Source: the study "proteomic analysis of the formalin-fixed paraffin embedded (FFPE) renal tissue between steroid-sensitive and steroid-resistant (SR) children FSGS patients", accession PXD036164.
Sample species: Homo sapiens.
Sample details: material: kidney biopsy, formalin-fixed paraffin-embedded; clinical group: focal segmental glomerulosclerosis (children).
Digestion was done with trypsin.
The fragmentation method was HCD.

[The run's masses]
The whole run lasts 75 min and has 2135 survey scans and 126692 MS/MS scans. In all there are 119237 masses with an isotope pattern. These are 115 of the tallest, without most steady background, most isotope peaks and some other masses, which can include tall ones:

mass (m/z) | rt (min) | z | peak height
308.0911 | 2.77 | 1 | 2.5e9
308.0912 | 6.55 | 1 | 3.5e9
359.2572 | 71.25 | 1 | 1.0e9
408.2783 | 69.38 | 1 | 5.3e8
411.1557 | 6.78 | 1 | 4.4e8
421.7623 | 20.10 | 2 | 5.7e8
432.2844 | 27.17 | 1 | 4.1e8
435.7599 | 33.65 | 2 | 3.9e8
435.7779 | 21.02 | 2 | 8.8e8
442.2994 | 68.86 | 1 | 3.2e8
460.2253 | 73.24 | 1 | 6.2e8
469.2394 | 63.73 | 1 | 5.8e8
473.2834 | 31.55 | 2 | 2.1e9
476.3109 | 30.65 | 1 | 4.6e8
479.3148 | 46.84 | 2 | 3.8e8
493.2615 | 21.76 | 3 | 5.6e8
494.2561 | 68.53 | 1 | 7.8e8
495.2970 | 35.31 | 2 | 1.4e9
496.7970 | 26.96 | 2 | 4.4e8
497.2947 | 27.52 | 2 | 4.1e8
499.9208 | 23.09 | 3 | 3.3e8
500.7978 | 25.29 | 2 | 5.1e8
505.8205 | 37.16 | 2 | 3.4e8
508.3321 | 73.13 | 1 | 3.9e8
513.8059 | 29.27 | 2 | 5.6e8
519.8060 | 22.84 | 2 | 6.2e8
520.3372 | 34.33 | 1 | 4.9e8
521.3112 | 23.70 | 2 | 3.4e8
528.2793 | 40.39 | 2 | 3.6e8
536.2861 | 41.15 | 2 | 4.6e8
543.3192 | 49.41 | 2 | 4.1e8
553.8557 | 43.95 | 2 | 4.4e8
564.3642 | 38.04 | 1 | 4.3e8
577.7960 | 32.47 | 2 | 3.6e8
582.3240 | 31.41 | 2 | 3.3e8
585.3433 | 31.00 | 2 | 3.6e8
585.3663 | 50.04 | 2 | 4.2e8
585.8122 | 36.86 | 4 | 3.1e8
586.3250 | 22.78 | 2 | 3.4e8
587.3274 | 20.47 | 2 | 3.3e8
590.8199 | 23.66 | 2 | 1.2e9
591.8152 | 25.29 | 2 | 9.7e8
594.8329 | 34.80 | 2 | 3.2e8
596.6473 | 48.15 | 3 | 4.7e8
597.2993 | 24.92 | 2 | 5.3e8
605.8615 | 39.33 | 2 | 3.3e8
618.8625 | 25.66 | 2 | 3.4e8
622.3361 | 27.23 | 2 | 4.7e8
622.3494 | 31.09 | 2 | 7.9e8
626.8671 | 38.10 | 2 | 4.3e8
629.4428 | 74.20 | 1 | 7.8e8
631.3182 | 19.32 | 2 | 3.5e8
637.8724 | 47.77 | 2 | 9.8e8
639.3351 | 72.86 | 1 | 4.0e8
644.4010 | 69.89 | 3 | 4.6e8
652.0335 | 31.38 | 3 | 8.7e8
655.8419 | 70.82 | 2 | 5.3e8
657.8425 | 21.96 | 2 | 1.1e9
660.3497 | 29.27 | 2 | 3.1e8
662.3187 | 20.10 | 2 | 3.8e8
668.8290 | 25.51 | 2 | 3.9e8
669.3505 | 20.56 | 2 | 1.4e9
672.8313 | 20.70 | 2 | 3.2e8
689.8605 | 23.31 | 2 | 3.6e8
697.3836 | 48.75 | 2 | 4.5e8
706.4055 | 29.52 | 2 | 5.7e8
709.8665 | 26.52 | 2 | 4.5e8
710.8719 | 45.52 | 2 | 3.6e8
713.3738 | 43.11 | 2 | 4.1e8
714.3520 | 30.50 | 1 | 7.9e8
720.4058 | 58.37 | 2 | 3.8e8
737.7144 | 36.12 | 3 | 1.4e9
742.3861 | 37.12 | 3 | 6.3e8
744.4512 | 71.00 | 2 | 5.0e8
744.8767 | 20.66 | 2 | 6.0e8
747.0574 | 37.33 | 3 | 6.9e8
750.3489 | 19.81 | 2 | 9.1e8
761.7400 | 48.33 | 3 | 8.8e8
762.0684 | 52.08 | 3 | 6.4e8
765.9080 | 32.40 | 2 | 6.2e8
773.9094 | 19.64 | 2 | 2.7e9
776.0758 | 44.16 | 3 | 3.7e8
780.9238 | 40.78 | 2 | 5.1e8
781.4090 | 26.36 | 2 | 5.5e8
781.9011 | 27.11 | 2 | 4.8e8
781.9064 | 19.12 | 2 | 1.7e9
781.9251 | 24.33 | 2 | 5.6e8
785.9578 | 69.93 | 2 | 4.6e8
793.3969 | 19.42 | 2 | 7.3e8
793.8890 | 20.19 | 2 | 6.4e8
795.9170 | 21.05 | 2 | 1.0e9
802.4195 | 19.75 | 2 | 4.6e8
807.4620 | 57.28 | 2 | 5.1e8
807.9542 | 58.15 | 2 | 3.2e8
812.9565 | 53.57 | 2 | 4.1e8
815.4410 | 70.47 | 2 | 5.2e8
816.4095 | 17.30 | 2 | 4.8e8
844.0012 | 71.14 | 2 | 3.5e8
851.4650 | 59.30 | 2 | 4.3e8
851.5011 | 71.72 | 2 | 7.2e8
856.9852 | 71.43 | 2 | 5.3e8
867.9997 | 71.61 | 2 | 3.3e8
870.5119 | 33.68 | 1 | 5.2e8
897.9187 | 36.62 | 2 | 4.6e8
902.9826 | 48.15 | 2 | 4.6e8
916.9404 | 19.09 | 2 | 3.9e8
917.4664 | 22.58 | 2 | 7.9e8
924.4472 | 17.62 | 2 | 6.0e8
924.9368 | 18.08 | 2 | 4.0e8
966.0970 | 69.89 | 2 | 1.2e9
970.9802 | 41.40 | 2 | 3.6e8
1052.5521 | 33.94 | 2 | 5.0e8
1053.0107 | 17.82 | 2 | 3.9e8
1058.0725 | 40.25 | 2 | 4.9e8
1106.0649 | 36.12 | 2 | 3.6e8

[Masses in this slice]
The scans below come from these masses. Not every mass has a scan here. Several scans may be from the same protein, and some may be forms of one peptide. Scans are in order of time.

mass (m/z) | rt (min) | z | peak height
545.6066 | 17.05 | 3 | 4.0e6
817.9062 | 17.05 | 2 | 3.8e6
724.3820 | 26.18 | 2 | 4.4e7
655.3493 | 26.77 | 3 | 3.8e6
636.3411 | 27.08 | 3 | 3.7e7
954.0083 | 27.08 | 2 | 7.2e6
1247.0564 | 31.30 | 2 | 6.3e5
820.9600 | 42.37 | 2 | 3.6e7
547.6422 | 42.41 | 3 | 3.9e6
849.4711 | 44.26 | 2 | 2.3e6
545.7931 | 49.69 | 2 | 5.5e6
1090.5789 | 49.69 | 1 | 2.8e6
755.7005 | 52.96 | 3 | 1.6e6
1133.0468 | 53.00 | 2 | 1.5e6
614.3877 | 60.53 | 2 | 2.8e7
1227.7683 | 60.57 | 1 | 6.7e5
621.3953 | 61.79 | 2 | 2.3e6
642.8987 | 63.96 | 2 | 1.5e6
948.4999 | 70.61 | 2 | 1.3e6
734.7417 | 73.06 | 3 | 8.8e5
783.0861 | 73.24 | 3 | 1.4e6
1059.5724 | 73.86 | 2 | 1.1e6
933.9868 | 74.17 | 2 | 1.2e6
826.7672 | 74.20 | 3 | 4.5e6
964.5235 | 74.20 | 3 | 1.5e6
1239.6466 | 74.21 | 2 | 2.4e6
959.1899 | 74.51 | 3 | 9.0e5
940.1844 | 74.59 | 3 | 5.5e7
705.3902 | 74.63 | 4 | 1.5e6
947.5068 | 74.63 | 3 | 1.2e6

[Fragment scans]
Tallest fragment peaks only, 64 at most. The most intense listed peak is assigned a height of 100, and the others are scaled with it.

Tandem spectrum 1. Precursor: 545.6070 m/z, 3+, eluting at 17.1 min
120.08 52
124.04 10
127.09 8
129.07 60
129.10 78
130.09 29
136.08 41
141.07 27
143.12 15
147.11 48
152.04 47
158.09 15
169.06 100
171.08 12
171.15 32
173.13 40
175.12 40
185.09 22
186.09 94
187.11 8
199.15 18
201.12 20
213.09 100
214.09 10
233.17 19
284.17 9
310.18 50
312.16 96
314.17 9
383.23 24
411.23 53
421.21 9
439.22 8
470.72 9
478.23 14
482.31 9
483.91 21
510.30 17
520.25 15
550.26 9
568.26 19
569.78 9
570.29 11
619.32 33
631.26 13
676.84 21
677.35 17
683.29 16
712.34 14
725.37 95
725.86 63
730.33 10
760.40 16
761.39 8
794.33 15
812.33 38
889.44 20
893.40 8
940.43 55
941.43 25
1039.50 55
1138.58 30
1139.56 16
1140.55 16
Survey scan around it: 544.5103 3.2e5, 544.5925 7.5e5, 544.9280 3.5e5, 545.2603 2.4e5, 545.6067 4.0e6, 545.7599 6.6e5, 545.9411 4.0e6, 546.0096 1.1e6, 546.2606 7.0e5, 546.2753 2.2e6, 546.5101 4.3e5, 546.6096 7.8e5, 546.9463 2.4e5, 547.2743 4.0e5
Rank 1: GQPDVVVKEDEEYK
Confidence: 99%
Source protein: Acetyl-CoA acetyltransferase, mitochondrial (ACAT1, P24752)
Fragment assignments:
ion	m/z
y1-18	129.10
y1-17	130.09
immonium Y	136.08
y1	147.11
a2	158.09
b2-17	169.06
internal VV-28	171.15
internal PD-28	185.09
b2	186.09
internal VV	199.15
internal PD	213.09
y2	310.18
internal PDV	312.16
internal DVV	314.17
internal PDVV	411.23
y3-18	421.21
y3	439.22
y7^2	470.72
y12^3	483.91
y8^2	520.25
y4-18	550.26
y4	568.26
y9^2	569.78
y9^2 M+1	570.29
y10^2	619.32
y11^2	676.84
y5	683.29
y12^2	725.37
y6-18	794.33
y6	812.33
y7	940.43
y8	1039.50
y9	1138.58

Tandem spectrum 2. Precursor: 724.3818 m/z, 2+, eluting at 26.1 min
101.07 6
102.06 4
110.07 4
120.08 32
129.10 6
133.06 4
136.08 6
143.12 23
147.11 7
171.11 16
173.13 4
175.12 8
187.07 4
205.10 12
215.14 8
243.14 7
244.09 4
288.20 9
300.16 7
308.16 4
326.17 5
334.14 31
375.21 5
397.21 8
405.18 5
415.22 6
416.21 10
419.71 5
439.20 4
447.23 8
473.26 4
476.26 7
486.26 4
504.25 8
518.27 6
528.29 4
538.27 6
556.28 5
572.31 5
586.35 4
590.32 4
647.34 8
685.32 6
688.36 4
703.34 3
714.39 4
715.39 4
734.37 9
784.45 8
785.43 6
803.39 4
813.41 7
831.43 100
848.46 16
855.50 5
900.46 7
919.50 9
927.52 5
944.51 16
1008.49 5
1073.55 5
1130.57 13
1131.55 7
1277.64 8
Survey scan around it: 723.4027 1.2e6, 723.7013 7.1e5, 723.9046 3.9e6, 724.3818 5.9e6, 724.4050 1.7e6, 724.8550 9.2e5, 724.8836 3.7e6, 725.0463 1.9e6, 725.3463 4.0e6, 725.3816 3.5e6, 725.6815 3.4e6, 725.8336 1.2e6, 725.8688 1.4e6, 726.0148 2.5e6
Rank 1: AVFGELPSGGGTVEK
Confidence: 99%
Source protein: Galactose mutarotase (GALM, Q96C23)
Fragment assignments:
ion	m/z
immonium E	102.06
immonium F	120.08
y1-18	129.10
a2	143.12
y1	147.11
b2	171.11
internal GE	187.07
internal FG	205.10
internal EL-28	215.14
internal EL	243.14
internal GEL	300.16
internal FGE	334.14
internal GELP	397.21
y9^2	416.21
internal FGEL	447.23
b5	504.25
y6-18	572.31
y6	590.32
y7	647.34
b7	714.39
y8	734.37
y9-18	813.41
y9	831.43
y10	944.51
y11	1073.55
y12	1130.57
y13	1277.64

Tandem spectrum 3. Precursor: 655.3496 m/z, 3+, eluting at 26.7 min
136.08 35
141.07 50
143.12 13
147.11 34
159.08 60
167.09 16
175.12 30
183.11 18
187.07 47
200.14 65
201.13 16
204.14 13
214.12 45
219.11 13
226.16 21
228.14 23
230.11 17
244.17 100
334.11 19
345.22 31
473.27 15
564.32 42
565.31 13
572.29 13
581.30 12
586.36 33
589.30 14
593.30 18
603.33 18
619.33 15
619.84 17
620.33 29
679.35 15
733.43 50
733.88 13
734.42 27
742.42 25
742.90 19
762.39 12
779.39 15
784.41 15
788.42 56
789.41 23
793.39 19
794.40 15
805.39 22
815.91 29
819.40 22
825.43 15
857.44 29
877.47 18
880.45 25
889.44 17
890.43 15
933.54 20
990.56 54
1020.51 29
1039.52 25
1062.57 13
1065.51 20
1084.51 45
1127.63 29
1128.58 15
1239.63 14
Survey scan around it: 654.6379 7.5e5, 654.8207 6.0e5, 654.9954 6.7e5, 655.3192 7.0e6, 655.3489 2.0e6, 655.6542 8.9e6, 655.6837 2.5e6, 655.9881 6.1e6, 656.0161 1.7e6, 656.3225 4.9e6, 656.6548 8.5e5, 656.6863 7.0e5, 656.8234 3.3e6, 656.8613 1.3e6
Rank 1: VNINGGAVSLGH[+57.0215]PIGMSGAR
Confidence: 40%
Source protein: Acetyl-CoA acetyltransferase, mitochondrial (ACAT1, P24752), if the peptide is right
Fragment assignments:
ion	m/z
y1	175.12
b2	214.12
y15^2	733.88
y16^2	762.39
b16-17^2	779.39
y8	788.42
b9-18	794.40
y17^2	819.40
y10	1039.52
y12	1239.63

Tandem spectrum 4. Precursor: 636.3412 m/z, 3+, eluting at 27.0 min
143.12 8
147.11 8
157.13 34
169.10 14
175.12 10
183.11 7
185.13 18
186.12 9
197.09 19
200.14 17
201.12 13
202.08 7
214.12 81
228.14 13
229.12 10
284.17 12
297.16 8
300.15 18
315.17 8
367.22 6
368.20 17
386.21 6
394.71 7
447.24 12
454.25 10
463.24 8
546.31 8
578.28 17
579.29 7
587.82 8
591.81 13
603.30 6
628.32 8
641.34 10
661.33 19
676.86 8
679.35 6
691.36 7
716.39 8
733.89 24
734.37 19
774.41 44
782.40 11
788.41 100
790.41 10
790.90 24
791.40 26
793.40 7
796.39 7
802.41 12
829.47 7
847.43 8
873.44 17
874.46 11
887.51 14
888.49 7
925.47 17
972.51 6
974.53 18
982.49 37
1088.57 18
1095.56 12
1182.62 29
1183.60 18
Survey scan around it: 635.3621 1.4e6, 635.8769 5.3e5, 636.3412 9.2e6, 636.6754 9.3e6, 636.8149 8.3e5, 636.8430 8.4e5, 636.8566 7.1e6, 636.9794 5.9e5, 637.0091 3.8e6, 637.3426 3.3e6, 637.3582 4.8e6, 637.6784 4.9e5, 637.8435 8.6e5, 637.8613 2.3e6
Rank 1: VNINGGAVSLGHPIGMSGAR
Confidence: 99%
Source protein: Acetyl-CoA acetyltransferase, mitochondrial (ACAT1, P24752)
Fragment assignments:
ion	m/z
y1	175.12
internal SL-18	183.11
a2	186.12
b2-17	197.09
internal NI-28	200.14
internal SL	201.12
b2	214.12
internal NI	228.14
internal GAVS	315.17
y8^2	394.71
y9^2	463.24
y6	578.28
y12^2	591.81
y13^2	641.34
y14^2	676.86
y7	691.36
y16^2	733.89
y17-17^2	782.40
y8	788.41
y17^2	790.90
y17^2 M+1	791.40
y9	925.47
y10	982.49
y11	1095.56
y12	1182.62
Further peaks fit a co-eluting peptide: ALNSIIDVYHK (2+, m/z 636.86): y1 147.11, b2 185.13, y2 284.17, b4 386.21, y3 447.24, y4 546.31, y5 661.33, y6 774.41, y7 887.51, y8 974.53, y9 1088.57

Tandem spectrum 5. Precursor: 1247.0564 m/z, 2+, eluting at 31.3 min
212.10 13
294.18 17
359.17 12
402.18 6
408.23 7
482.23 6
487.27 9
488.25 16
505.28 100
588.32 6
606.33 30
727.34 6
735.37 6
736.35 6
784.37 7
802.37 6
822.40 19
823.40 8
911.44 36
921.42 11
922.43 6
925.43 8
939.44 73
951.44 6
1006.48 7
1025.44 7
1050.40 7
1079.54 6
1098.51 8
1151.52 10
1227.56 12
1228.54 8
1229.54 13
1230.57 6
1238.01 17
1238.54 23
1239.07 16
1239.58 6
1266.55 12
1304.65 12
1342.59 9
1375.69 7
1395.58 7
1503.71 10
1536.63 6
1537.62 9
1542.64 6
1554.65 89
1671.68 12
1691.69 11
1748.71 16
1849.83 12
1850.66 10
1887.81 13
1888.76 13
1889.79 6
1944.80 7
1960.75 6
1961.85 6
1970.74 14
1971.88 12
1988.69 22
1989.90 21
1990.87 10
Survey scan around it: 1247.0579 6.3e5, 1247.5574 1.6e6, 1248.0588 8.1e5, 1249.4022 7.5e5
Rank 1: LGSWAETGHPDDEFESETPNFK
Confidence: 99%
Source protein: Glycine N-acyltransferase-like protein 1 (GLYATL1, Q969I3)
Fragment assignments:
ion	m/z
internal PN	212.10
y2	294.18
internal PNF	359.17
internal GSWA	402.18
y3	408.23
y4-18	487.27
y4-17	488.25
y4	505.28
y5-18	588.32
y5	606.33
b7-18	727.34
y6	735.37
b8-18	784.37
b8	802.37
y7	822.40
a9	911.44
b9-18	921.42
b9	939.44
y8	951.44
y18^2	1025.44
y9	1098.51
b11	1151.52
y10	1227.56
precursor-17^2	1238.54
b12	1266.55
y11	1342.59
b13	1395.58
y13-18	1536.63
y13-17	1537.62
b14	1542.64
y13	1554.65
b15	1671.68
y14	1691.69

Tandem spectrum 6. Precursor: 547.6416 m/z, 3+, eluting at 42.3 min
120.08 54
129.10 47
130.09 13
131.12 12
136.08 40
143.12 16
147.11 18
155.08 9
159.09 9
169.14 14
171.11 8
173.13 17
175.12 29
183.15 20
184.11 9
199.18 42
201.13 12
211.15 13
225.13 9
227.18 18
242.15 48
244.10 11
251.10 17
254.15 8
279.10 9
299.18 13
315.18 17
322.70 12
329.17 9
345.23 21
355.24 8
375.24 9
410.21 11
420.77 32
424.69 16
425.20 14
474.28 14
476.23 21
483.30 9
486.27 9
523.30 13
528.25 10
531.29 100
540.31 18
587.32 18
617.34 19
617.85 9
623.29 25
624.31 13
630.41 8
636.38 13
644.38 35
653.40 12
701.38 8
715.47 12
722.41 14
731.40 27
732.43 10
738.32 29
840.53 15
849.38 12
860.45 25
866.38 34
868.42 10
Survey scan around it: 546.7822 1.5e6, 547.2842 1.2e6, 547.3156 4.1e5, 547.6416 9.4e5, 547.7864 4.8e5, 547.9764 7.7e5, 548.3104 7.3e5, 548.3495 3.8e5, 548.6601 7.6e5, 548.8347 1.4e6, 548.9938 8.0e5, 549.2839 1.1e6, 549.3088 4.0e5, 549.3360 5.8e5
Rank 1: LQIQGLQESLGEGIR
Confidence: 99%
Source protein: Glycine N-acyltransferase-like protein 1 (GLYATL1, Q969I3)
Fragment assignments:
ion	m/z
y1	175.12
b2-17	225.13
b2	242.15
y6^2	322.70
y3	345.23
b3	355.24
y4	474.28
b4	483.30
b5-17	523.30
y5	531.29
b5	540.31
b6-17	636.38
y6	644.38
b6	653.40
y7	731.40
y8	860.45

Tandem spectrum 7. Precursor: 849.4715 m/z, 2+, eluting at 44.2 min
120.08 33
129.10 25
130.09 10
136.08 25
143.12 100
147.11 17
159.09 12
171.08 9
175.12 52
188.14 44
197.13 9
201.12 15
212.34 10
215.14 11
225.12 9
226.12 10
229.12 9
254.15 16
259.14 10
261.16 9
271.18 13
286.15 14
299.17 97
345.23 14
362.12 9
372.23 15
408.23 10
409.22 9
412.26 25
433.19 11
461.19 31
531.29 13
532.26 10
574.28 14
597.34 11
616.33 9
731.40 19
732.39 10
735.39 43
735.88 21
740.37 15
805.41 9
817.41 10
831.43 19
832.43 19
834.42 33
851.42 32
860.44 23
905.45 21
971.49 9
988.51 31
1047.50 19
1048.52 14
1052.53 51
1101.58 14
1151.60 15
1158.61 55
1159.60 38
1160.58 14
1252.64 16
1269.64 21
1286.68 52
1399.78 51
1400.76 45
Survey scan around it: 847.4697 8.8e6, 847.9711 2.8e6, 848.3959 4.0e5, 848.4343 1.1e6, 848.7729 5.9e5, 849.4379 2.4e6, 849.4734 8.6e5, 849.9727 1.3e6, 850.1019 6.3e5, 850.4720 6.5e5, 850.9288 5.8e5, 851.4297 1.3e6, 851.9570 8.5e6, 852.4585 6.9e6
Compared with scan 6, the neutral mass is about 57.03 Da heavier. The peaks in common include that scan's y1, y3, y5, y7 and y8. Moved by the same mass: scan 6's b2 to 299.17, b3 to 412.26, b5 to 597.34.
Rank 1: [+57.0215]-LQIQGLQESLGEGIR
Confidence: 70%
Source protein: Glycine N-acyltransferase-like protein 1 (GLYATL1, Q969I3), if the peptide is right
Fragment assignments:
ion	m/z
a1	143.12
y1	175.12
internal SL	201.12
a2	271.18
b2	299.17
y3	345.23
b3	412.26
y5	531.29
b5	597.34
y7	731.40
y8	860.44
y9-17	971.49
y9	988.51
y10	1101.58
y11	1158.61
y12-17	1269.64
y12	1286.68
y13	1399.78

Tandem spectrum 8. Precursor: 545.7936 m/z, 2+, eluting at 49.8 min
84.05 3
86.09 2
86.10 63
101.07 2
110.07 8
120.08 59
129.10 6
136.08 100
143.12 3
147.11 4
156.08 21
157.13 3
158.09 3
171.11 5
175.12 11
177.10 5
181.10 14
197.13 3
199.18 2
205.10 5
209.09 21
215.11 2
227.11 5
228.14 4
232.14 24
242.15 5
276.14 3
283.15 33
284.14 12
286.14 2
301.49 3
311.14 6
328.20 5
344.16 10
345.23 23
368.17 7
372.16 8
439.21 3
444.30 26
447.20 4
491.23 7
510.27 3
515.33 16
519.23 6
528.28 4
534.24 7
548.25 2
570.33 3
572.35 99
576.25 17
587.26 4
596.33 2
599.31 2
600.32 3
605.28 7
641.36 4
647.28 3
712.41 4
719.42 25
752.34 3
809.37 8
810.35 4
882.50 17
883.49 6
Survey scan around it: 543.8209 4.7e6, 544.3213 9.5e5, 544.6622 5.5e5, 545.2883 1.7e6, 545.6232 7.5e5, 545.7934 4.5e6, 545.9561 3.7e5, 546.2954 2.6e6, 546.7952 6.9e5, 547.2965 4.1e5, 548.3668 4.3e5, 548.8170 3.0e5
Rank 1: [-17.0265]-QPYFGAVIGR
Confidence: 99%
Source protein: Galactose mutarotase (GALM, Q96C23)
Fragment assignments:
ion	m/z
a1	84.05
immonium L/I	86.10
immonium Q	101.07
immonium F	120.08
immonium Y	136.08
internal AV-28	143.12
y1-17	158.09
internal AV	171.11
y1	175.12
internal FG-28	177.10
a2	181.10
internal FG	205.10
b2	209.09
y2-17	215.11
internal GAV	228.14
y2	232.14
internal FGA	276.14
y3-17	328.20
a3	344.16
y3	345.23
b3	372.16
y4	444.30
a4	491.23
y5	515.33
b4	519.23
a5	548.25
y6	572.35
b5	576.25
b6	647.28
y7	719.42
y8	882.50

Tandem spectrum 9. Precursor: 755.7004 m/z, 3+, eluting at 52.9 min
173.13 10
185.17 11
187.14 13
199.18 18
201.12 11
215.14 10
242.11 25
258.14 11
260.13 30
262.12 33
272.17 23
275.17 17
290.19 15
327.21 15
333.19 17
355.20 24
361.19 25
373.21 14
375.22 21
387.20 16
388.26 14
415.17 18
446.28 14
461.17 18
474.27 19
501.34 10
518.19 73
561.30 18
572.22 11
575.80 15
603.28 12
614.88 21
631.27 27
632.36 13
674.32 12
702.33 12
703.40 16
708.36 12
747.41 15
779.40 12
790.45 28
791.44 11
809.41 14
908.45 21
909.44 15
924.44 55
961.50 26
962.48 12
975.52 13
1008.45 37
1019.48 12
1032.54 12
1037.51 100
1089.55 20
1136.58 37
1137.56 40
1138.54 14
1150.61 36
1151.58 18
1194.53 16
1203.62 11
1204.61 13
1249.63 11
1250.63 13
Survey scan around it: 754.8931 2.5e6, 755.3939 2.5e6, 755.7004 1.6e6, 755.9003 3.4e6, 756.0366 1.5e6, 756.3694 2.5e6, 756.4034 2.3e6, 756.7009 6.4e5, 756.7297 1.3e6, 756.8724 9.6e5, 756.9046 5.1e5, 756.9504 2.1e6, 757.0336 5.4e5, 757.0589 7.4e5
Rank 1: [-17.0265]-QGEYGLASIC[+57.0215]NGGGGASAMLIQK
Confidence: 99%
Source protein: Acetyl-CoA acetyltransferase, mitochondrial (ACAT1, P24752)
Fragment assignments:
ion	m/z
y2-17	258.14
y2	275.17
y3	388.26
b4	461.17
y4	501.34
b5	518.19
b6	631.27
y7	790.45
y10	975.52
y11	1032.54
y12	1089.55
y13	1203.62
Further peaks fit a co-eluting peptide: GGFVLLDGETFEVK (2+, m/z 755.90): b4 361.19, b5 474.27, y7 809.41, y8 924.44, y9 1037.51

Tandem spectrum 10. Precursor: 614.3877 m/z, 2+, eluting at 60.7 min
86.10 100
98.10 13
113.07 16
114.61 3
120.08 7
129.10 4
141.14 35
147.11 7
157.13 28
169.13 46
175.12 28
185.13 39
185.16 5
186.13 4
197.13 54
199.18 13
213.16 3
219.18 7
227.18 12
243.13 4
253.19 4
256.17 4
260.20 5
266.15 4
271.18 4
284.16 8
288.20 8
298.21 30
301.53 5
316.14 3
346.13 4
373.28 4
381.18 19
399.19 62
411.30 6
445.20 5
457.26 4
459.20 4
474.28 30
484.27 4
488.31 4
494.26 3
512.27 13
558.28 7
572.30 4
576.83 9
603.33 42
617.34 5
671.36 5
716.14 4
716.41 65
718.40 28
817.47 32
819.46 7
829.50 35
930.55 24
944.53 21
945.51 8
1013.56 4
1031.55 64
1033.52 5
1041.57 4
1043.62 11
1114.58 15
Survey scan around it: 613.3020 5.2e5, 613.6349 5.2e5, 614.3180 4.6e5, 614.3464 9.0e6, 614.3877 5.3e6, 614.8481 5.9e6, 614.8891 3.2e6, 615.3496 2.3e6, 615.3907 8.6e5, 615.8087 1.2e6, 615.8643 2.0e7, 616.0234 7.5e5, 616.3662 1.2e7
Rank 1: ALLLVTEDILK
Confidence: 99%
Source protein: Glycine N-acyltransferase-like protein 1 (GLYATL1, Q969I3)
Fragment assignments:
ion	m/z
immonium L/I	86.10
y1-18	129.10
y1	147.11
a2	157.13
b2	185.13
y2	260.20
b3	298.21
internal TED	346.13
y3	373.28
b4	411.30
internal VTED	445.20
y4	488.31
y5	617.34
y6	718.40
y7	817.47
y8	930.55
y9	1043.62

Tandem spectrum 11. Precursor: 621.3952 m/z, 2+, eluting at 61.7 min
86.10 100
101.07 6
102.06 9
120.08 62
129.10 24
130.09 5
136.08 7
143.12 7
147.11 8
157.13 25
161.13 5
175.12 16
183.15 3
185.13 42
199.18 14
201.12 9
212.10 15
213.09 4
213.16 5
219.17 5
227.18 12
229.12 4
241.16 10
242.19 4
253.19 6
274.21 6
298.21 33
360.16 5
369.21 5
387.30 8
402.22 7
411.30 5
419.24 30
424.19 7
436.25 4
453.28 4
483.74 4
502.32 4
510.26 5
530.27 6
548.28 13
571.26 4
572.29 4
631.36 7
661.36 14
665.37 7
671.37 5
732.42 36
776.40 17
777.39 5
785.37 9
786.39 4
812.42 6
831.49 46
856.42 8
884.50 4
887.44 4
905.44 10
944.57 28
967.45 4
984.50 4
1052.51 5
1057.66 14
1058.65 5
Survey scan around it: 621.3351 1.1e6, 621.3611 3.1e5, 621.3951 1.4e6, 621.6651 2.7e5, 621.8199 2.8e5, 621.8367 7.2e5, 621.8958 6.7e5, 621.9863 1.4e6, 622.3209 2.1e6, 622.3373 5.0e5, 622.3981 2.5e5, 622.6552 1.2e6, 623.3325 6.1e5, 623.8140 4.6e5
Rank 1: no confident match

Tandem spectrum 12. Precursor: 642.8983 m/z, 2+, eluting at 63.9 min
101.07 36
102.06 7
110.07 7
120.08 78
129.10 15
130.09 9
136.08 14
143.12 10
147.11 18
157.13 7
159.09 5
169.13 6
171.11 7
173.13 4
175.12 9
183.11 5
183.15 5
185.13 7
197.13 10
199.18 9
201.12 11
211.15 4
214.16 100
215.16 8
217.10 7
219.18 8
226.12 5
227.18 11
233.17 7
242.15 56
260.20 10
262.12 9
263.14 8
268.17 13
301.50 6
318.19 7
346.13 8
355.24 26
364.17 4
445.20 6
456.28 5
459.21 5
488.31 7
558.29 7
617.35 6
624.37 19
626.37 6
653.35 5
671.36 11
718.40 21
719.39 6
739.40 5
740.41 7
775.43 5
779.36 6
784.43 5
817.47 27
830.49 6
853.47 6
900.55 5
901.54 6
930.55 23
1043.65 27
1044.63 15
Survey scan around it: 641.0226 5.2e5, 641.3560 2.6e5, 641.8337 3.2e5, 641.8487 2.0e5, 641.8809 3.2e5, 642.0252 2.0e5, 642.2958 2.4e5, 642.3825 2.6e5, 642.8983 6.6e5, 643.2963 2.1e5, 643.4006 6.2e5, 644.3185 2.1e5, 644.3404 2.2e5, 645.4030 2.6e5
Against scan 10, this peptide measures about 57.02 Da heavier. The peaks in common include scan 10's y1, y2, y4, y5, y6, y7 and y8. Shifted by that mass: that scan's b2 to 242.15, b3 to 355.24.
Rank 1: [+57.0215]-ALLLVTEDILK
Confidence: 65%
Source protein: Glycine N-acyltransferase-like protein 1 (GLYATL1, Q969I3), if the peptide is right
Fragment assignments:
ion	m/z
a1	101.07
immonium E	102.06
y1-18	129.10
y1-17	130.09
y1	147.11
internal VT-28	173.13
internal VT-18	183.11
internal LL-28	199.18
internal VT	201.12
a2	214.16
internal LL	227.18
b2	242.15
y2	260.20
internal TED	346.13
b3	355.24
internal VTED	445.20
internal TEDI	459.21
y4	488.31
y5	617.35
y6	718.40
y7	817.47
y8	930.55
y9	1043.65

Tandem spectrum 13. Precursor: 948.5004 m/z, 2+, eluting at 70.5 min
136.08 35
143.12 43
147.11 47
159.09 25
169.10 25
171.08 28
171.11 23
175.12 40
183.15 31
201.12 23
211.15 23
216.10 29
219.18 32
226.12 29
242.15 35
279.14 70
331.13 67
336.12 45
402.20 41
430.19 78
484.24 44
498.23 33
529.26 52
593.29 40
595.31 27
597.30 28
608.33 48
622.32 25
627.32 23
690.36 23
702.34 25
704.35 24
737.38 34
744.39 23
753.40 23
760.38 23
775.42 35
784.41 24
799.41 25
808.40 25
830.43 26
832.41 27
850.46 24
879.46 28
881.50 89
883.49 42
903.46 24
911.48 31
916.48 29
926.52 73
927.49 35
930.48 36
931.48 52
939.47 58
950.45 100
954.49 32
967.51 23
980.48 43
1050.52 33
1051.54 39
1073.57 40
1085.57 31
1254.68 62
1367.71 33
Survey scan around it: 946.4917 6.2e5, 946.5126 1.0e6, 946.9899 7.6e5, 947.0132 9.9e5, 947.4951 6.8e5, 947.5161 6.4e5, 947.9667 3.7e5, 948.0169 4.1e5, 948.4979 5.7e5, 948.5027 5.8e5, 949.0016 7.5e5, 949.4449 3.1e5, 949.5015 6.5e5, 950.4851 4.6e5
Rank 1: [+57.0215]-ASDVVLGFAELEGYLQK
Confidence: 75%
Source protein: Galactose mutarotase (GALM, Q96C23), if the peptide is right
Fragment assignments:
ion	m/z
immonium Y	136.08
y1	147.11
b2	216.10
b3	331.13
b4	430.19
b5	529.26
y5	608.33
y6	737.38
y7	850.46
precursor-18^2	939.47
y12	1367.71

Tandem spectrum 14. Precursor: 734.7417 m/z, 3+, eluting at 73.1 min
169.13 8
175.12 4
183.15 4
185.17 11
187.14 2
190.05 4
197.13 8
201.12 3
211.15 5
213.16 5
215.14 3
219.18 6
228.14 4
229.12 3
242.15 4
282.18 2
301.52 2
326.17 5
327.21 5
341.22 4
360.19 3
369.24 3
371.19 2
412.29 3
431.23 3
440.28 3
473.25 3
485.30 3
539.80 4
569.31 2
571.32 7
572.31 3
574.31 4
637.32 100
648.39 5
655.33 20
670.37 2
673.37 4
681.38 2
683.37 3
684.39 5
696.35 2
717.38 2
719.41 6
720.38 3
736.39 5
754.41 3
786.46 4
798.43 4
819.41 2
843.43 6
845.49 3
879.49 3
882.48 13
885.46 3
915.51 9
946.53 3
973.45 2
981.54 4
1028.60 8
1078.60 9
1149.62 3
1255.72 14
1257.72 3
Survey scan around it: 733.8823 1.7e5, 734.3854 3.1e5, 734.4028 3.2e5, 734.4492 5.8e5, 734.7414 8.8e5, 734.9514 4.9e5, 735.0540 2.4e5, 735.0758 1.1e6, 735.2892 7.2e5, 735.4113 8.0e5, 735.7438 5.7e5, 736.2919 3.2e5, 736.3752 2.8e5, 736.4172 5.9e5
Rank 1: AAVEPIDFPIAPVYAASMVLK
Confidence: 90%
Source protein: Acetyl-CoA acetyltransferase, mitochondrial (ACAT1, P24752)
Fragment assignments:
ion	m/z
b3	242.15
b4	371.19
y10^2	539.80
y6	648.39
b7	696.35
y7	719.41
b8	843.43
y8	882.48
y9	981.54
y10	1078.60
y11	1149.62

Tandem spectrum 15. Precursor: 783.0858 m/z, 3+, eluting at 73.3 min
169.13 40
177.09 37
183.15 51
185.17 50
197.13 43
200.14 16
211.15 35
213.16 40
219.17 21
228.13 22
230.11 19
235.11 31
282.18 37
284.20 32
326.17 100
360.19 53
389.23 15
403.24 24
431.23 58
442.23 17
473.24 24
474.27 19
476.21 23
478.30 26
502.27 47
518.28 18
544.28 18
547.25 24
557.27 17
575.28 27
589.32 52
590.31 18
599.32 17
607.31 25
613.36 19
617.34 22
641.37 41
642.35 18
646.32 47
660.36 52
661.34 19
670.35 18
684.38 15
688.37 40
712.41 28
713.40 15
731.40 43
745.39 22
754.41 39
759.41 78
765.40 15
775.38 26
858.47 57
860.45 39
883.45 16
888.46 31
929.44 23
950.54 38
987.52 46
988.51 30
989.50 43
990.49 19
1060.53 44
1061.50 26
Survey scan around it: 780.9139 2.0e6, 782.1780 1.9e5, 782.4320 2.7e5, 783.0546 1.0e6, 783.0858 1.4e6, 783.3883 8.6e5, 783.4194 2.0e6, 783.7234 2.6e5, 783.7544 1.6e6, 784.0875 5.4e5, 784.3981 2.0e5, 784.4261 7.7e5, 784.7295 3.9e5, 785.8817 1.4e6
Rank 1: IVAFADAAVEPIDFPIAPVYAAS
Confidence: 90%
Source protein: Acetyl-CoA acetyltransferase, mitochondrial (ACAT1, P24752)
Fragment assignments:
ion	m/z
y2	177.09
a2	185.17
b2	213.16
y3-18	230.11
internal PIA	282.18
b3	284.20
internal VEP	326.17
internal PVY	360.19
internal APVY	431.23
internal PIDF	473.24
internal PIAPV	478.30
b6-18	599.32
y6	607.31
internal PIAPVY	641.37
b7	688.37
b8	759.41
b9	858.47
b10	987.52

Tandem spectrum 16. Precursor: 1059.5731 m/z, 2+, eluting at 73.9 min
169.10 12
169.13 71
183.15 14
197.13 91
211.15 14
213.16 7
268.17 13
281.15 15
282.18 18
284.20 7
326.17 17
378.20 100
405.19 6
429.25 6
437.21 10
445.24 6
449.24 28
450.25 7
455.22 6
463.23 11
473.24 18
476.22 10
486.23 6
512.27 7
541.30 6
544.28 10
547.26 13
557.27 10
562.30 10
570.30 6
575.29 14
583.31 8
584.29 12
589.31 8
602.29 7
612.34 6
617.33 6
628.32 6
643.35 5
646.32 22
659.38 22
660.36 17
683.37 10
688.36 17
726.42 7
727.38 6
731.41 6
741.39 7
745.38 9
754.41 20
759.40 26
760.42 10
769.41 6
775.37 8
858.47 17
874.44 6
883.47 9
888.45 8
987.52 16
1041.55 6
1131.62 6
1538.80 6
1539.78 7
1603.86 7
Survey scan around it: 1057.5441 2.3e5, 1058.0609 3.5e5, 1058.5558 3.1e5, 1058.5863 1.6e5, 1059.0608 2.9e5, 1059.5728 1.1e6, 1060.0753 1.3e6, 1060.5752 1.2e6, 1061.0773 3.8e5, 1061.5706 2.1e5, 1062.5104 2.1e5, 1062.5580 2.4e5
Relative to scan 15, this peptide measures about 229.10 Da lighter. The peaks in common include that scan's b2, b3, b7, b8, b9 and b10. Moved by the same mass: that scan's y6 to 378.20 (y3 here).
Rank 1: IVAFADAAVEPIDFPIAPVY
Confidence: 99%
Source protein: Acetyl-CoA acetyltransferase, mitochondrial (ACAT1, P24752)
Fragment assignments:
ion	m/z
b2	213.16
internal APV	268.17
y2	281.15
internal PIA	282.18
b3	284.20
internal VEP	326.17
y3	378.20
y4	449.24
internal EPID	455.22
internal PIDF	473.24
b6	617.33
y6	659.38
internal PIDFPI	683.37
b7	688.36
a8	731.41
b8-18	741.39
b8	759.40
b9	858.47
b10	987.52
y10	1131.62
b15-18	1538.80

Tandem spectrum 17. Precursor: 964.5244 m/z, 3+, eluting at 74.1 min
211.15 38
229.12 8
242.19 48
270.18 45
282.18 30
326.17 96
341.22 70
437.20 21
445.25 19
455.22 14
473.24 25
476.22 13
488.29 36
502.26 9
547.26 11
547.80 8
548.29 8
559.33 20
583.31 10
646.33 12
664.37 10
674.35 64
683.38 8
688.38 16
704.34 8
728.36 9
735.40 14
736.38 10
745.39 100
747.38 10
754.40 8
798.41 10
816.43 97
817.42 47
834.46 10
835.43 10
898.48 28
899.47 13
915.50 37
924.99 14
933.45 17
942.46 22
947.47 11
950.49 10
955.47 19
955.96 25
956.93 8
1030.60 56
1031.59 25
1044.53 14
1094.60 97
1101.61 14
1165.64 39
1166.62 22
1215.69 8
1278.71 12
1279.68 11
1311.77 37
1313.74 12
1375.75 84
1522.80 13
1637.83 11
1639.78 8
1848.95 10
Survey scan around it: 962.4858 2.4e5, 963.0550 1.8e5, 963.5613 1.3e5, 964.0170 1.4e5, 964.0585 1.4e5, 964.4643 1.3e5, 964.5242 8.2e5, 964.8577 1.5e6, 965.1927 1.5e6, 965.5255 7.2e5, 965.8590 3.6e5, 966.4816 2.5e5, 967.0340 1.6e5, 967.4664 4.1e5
Rank 1: [+57.0215]-IVAFADAAVEPIDFPIAPVYAASM[+15.9949]VLK
Confidence: 75%
Source protein: Acetyl-CoA acetyltransferase, mitochondrial (ACAT1, P24752), if the peptide is right
Fragment assignments:
ion	m/z
internal PI	211.15
internal VE	229.12
a2	242.19
b2	270.18
internal PIA	282.18
internal VEP	326.17
b3	341.22
internal EPID	455.22
internal PIDF	473.24
b4	488.29
y10^2	547.80
b5	559.33
y11^2	583.31
y6	664.37
b6	674.35
internal PIDFPI	683.38
y13^2	688.38
y7	735.40
b7	745.39
b8-18	798.41
b8	816.43
y8	898.48
b9	915.50
y10-64	1030.60
b10	1044.53
y10	1094.60
y11	1165.64
y12	1278.71
y13-64	1311.77
y13	1375.75
y15	1637.83

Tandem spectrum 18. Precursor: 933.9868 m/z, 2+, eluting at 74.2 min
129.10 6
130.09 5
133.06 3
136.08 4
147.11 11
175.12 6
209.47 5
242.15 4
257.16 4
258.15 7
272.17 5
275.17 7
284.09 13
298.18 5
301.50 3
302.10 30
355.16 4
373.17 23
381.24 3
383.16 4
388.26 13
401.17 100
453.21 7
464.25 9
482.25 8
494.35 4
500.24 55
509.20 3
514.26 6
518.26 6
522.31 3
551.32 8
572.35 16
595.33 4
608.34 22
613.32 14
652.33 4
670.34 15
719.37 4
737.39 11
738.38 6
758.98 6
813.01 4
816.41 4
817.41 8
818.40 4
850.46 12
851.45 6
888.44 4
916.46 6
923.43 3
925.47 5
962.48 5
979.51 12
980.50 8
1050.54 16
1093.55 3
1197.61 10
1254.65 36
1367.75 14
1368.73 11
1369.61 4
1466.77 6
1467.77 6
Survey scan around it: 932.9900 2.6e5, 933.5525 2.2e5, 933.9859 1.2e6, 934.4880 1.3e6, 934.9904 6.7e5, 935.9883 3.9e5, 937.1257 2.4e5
Rank 1: [+27.9949]-ASDVVLGFAELEGYLQK
Confidence: 90%
Source protein: Galactose mutarotase (GALM, Q96C23)
Fragment assignments:
ion	m/z
y1-18	129.10
y1-17	130.09
immonium Y	136.08
y1	147.11
internal LQ	242.15
y2-18	257.16
y2-17	258.15
y2	275.17
b3-18	284.09
b3	302.10
a4	373.17
b4-18	383.16
y3	388.26
b4	401.17
b5	500.24
y4	551.32
y5	608.34
b6	613.32
b7-18	652.33
b7	670.34
y6-18	719.37
y6	737.39
b8	817.41
y7	850.46
b9	888.44
precursor-17^2	925.47
y8-17	962.48
y8	979.51
y9	1050.54
y10	1197.61
y11	1254.65
y13	1466.77
y13 M+1	1467.77

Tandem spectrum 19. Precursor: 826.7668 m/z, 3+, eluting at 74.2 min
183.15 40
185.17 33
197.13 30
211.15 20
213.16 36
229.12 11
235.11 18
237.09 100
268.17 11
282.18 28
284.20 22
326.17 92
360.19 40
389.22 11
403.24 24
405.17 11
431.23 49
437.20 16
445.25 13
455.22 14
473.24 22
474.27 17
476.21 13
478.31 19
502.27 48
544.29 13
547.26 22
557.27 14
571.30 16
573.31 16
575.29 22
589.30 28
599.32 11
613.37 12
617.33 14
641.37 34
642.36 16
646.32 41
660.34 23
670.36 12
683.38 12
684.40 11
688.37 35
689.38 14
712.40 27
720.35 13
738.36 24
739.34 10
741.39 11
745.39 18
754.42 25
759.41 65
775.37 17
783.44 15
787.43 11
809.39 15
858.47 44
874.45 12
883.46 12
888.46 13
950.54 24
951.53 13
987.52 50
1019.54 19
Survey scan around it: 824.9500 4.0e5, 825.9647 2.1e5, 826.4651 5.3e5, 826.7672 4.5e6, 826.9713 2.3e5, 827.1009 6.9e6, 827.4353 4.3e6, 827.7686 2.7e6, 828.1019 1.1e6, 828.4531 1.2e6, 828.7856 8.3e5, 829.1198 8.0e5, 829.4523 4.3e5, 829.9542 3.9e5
Against scan 15, the neutral mass is about 131.04 Da heavier. The peaks in common include scan 15's b2, b3, b7, b8, b9 and b10. Shifted by that mass: that scan's y6 to 738.36 (y7 here).
Rank 1: IVAFADAAVEPIDFPIAPVYAASM
Confidence: 90%
Source protein: Acetyl-CoA acetyltransferase, mitochondrial (ACAT1, P24752)
Fragment assignments:
ion	m/z
a2	185.17
b2	213.16
y2	237.09
internal APV	268.17
internal PIA	282.18
b3	284.20
internal VEP	326.17
internal PVY	360.19
internal VAFA	389.22
internal APVY	431.23
internal PIDF	473.24
internal PIAPV	478.31
internal PVYAA	502.27
internal PVYAAS	589.30
b6-18	599.32
b6	617.33
internal PIAPVY	641.37
b7-18	670.36
internal PIDFPI	683.38
b7	688.37
y7-18	720.35
y7	738.36
b8-18	741.39
b8	759.41
y8	809.39
b9	858.47
b10	987.52
y10	1019.54

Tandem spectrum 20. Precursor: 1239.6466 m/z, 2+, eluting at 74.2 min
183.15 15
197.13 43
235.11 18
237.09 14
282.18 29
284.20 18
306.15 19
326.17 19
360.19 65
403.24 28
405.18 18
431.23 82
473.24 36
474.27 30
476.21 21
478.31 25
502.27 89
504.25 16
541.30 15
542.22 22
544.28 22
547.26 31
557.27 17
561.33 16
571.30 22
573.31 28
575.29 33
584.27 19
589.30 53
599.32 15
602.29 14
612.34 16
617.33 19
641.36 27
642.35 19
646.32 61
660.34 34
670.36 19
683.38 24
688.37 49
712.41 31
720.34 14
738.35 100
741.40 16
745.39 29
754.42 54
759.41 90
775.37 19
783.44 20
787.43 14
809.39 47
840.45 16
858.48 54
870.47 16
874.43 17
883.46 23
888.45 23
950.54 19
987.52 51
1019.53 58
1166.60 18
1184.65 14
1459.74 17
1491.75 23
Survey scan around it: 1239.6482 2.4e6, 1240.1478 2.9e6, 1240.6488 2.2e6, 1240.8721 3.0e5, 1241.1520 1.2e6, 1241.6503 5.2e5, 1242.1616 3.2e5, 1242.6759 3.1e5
Same neutral mass as scan 19, in a different charge state and at about the same time. The peaks in common include that scan's b7, b8, b9, b10, y2, y7, y8 and y10.
Rank 1: IVAFADAAVEPIDFPIAPVYAASM
Confidence: 99%
Source protein: Acetyl-CoA acetyltransferase, mitochondrial (ACAT1, P24752)
Fragment assignments:
ion	m/z
y2	237.09
internal PIA	282.18
b3	284.20
internal YAA	306.15
internal VEP	326.17
internal PVY	360.19
internal AFAD	405.18
internal APVY	431.23
internal PIDF	473.24
internal PIAPV	478.31
internal PVYAA	502.27
internal PVYAAS	589.30
b6-18	599.32
b6	617.33
b7-18	670.36
internal PIDFPI	683.38
b7	688.37
y7-18	720.34
y7	738.35
b8-18	741.40
b8	759.41
y8	809.39
b9-18	840.45
b9	858.48
b10	987.52
y10	1019.53
y11	1166.60
b14	1459.74
y14	1491.75

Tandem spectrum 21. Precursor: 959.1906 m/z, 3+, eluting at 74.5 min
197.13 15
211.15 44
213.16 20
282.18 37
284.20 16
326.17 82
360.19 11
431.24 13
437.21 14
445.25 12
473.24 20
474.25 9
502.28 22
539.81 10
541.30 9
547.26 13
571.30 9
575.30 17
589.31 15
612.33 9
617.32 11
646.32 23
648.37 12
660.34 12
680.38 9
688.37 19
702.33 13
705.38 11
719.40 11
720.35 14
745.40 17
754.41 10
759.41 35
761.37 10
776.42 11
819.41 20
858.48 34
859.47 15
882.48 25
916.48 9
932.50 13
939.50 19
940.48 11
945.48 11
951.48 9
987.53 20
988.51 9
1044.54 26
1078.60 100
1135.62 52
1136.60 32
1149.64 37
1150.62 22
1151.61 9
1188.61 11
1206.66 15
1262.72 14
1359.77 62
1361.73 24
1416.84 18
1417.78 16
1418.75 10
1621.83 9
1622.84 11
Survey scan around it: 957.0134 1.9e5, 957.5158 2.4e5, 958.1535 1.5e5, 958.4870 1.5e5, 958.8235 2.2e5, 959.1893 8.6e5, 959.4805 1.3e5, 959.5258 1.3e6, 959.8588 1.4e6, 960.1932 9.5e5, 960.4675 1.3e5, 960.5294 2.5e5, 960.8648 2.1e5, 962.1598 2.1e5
Rank 1: not identified

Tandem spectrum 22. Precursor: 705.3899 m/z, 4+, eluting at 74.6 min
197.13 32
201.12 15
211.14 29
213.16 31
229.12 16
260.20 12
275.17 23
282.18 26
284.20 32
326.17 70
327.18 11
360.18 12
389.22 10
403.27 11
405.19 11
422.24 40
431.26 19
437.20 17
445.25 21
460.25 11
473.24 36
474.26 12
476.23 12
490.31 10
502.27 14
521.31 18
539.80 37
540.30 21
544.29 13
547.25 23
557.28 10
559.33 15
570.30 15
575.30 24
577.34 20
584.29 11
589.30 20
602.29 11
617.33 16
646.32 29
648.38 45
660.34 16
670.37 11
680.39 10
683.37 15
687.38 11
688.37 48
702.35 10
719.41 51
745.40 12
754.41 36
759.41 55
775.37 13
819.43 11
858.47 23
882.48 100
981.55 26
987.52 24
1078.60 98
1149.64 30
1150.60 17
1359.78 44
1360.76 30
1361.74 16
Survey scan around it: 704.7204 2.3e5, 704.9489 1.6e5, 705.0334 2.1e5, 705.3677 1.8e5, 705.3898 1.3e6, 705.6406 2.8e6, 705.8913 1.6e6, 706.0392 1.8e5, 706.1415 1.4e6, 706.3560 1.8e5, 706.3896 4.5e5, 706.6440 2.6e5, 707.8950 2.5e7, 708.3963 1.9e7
Compared with scan 20, this peptide measures about 340.25 Da heavier. Recurring here: scan 20's b3, b6, b7, b8, b9 and b10. Shifted by that mass: scan 20's y2 to 577.34 (y5 here), y7 to 1078.60 (y10 here), y8 to 1149.64 (y11 here), y10 to 1359.78 (y13 here).
Rank 1: IVAFADAAVEPIDFPIAPVYAASMVLK
Confidence: 99%
Source protein: Acetyl-CoA acetyltransferase, mitochondrial (ACAT1, P24752)
Fragment assignments:
ion	m/z
internal PV	197.13
internal VE-28	201.12
internal PI	211.14
b2	213.16
internal VE	229.12
y2	260.20
internal PIA	282.18
b3	284.20
internal VEP	326.17
b4	431.26
internal PIDF	473.24
y4	490.31
y10^2	539.80
y5-18	559.33
y5	577.34
internal PVYAAS	589.30
b6	617.33
y6	648.38
b7-18	670.37
y13^2	680.39
internal PIDFPI	683.37
b7	688.37
y7	719.41
y14-17^2	745.40
b8	759.41
b9	858.47
y8	882.48
y9	981.55
b10	987.52
y10	1078.60
y11	1149.64
y22-17^2	1150.60
y13	1359.78

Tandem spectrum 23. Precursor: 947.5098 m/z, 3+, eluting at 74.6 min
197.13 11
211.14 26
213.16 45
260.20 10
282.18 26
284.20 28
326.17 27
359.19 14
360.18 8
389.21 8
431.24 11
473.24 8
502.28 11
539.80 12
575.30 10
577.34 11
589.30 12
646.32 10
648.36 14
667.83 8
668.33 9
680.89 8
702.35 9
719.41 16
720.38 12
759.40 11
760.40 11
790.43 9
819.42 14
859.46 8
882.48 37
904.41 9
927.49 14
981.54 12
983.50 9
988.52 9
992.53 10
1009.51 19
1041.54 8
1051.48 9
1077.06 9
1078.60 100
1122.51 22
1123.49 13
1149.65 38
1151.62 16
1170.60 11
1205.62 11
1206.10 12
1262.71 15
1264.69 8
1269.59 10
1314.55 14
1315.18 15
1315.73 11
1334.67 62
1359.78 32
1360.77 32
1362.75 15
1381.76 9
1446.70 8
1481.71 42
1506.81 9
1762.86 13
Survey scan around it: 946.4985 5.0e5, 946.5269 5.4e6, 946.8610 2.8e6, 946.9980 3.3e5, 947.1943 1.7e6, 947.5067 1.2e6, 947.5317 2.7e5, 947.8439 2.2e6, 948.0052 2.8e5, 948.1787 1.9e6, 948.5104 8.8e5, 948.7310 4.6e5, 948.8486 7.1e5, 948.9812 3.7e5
Relative to scan 22, this peptide measures about 21.98 Da heavier. The peaks in common include scan 22's y6, y7, y8, y9, y10, y10^2, y11 and y13.
Rank 1: IVAFADAAVEPIDFPIAPVYAASMVLK plus a sodium ion in place of a proton (+21.982 Da), site not determined
Confidence: 90%
Source protein: Acetyl-CoA acetyltransferase, mitochondrial (ACAT1, P24752)
Fragment assignments:
ion	m/z
internal PV	197.13
internal PI	211.14
b2	213.16
y2	260.20
internal PIA	282.18
b3	284.20
internal VEP	326.17
y10^2	539.80
y5	577.34
y6	648.36
y7	719.41
b8	759.40
y8	882.48
y17^2	927.49
y9	981.54
y18-17^2	983.50
y19^2	1041.54
y20^2	1077.06
y10	1078.60
y11	1149.65
y23^2	1205.62
y12	1262.71
b13	1334.67
y13	1359.78
b14	1481.71
y14	1506.81

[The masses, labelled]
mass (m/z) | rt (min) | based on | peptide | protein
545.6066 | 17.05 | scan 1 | GQPDVVVKEDEEYK | ACAT1
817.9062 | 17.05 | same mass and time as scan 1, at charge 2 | GQPDVVVKEDEEYK | ACAT1
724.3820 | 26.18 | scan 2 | AVFGELPSGGGTVEK | GALM
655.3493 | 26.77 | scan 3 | VNINGGAVSLGH[+57.0215]PIGMSGAR (only a guess) | ACAT1, if the peptide is right
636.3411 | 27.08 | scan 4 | VNINGGAVSLGHPIGMSGAR | ACAT1
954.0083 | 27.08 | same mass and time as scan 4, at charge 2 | VNINGGAVSLGHPIGMSGAR | ACAT1
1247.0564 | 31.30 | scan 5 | LGSWAETGHPDDEFESETPNFK | GLYATL1
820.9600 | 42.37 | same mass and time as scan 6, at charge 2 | LQIQGLQESLGEGIR | GLYATL1
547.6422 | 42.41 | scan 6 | LQIQGLQESLGEGIR | GLYATL1
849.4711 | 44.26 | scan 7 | [+57.0215]-LQIQGLQESLGEGIR (uncertain) | GLYATL1, if the peptide is right
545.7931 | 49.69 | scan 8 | [-17.0265]-QPYFGAVIGR | GALM
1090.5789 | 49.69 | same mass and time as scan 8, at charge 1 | [-17.0265]-QPYFGAVIGR | GALM
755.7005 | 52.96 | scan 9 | [-17.0265]-QGEYGLASIC[+57.0215]NGGGGASAMLIQK | ACAT1
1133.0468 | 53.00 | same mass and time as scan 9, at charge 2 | [-17.0265]-QGEYGLASIC[+57.0215]NGGGGASAMLIQK | ACAT1
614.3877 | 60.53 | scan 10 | ALLLVTEDILK | GLYATL1
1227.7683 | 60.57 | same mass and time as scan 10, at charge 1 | ALLLVTEDILK | GLYATL1
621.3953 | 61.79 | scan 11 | not assigned | -
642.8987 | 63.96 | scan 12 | [+57.0215]-ALLLVTEDILK (uncertain) | GLYATL1, if the peptide is right
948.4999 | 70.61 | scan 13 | [+57.0215]-ASDVVLGFAELEGYLQK (uncertain) | GALM, if the peptide is right
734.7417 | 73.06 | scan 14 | AAVEPIDFPIAPVYAASMVLK | ACAT1
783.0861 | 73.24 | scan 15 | IVAFADAAVEPIDFPIAPVYAAS | ACAT1
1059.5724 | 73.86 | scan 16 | IVAFADAAVEPIDFPIAPVY | ACAT1
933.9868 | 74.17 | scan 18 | [+27.9949]-ASDVVLGFAELEGYLQK | GALM
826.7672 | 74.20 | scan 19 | IVAFADAAVEPIDFPIAPVYAASM | ACAT1
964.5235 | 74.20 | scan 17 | [+57.0215]-IVAFADAAVEPIDFPIAPVYAASM[+15.9949]VLK (uncertain) | ACAT1, if the peptide is right
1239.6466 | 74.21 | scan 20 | IVAFADAAVEPIDFPIAPVYAASM | ACAT1
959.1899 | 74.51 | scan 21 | not assigned | -
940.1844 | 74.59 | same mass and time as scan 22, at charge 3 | IVAFADAAVEPIDFPIAPVYAASMVLK | ACAT1
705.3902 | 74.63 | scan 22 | IVAFADAAVEPIDFPIAPVYAASMVLK | ACAT1
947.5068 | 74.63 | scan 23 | IVAFADAAVEPIDFPIAPVYAASMVLK with a sodium ion in place of a proton (+21.982 Da) (unlocalised) | ACAT1

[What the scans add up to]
- Scans 1, 4, 9, 14, 15, 16, 19, 20, 22 and 23: 8 peptides of Acetyl-CoA acetyltransferase, mitochondrial (ACAT1, P24752). These scans cover residues 244-257, 312-338, 374-393 and 404-426 of its 427 residues. Scans 3 and 17 may belong here too.
- Scans 2, 8 and 18: 3 peptides of Galactose mutarotase (GALM, Q96C23). These scans cover residues 7-21 and 52-78 of its 342 residues. Scan 13 may belong here too.
- Scans 5, 6 and 10: 3 peptides of Glycine N-acyltransferase-like protein 1 (GLYATL1, Q969I3). These scans cover residues 101-115, 130-140 and 149-170 of its 302 residues. Scans 7 and 12 may belong here too.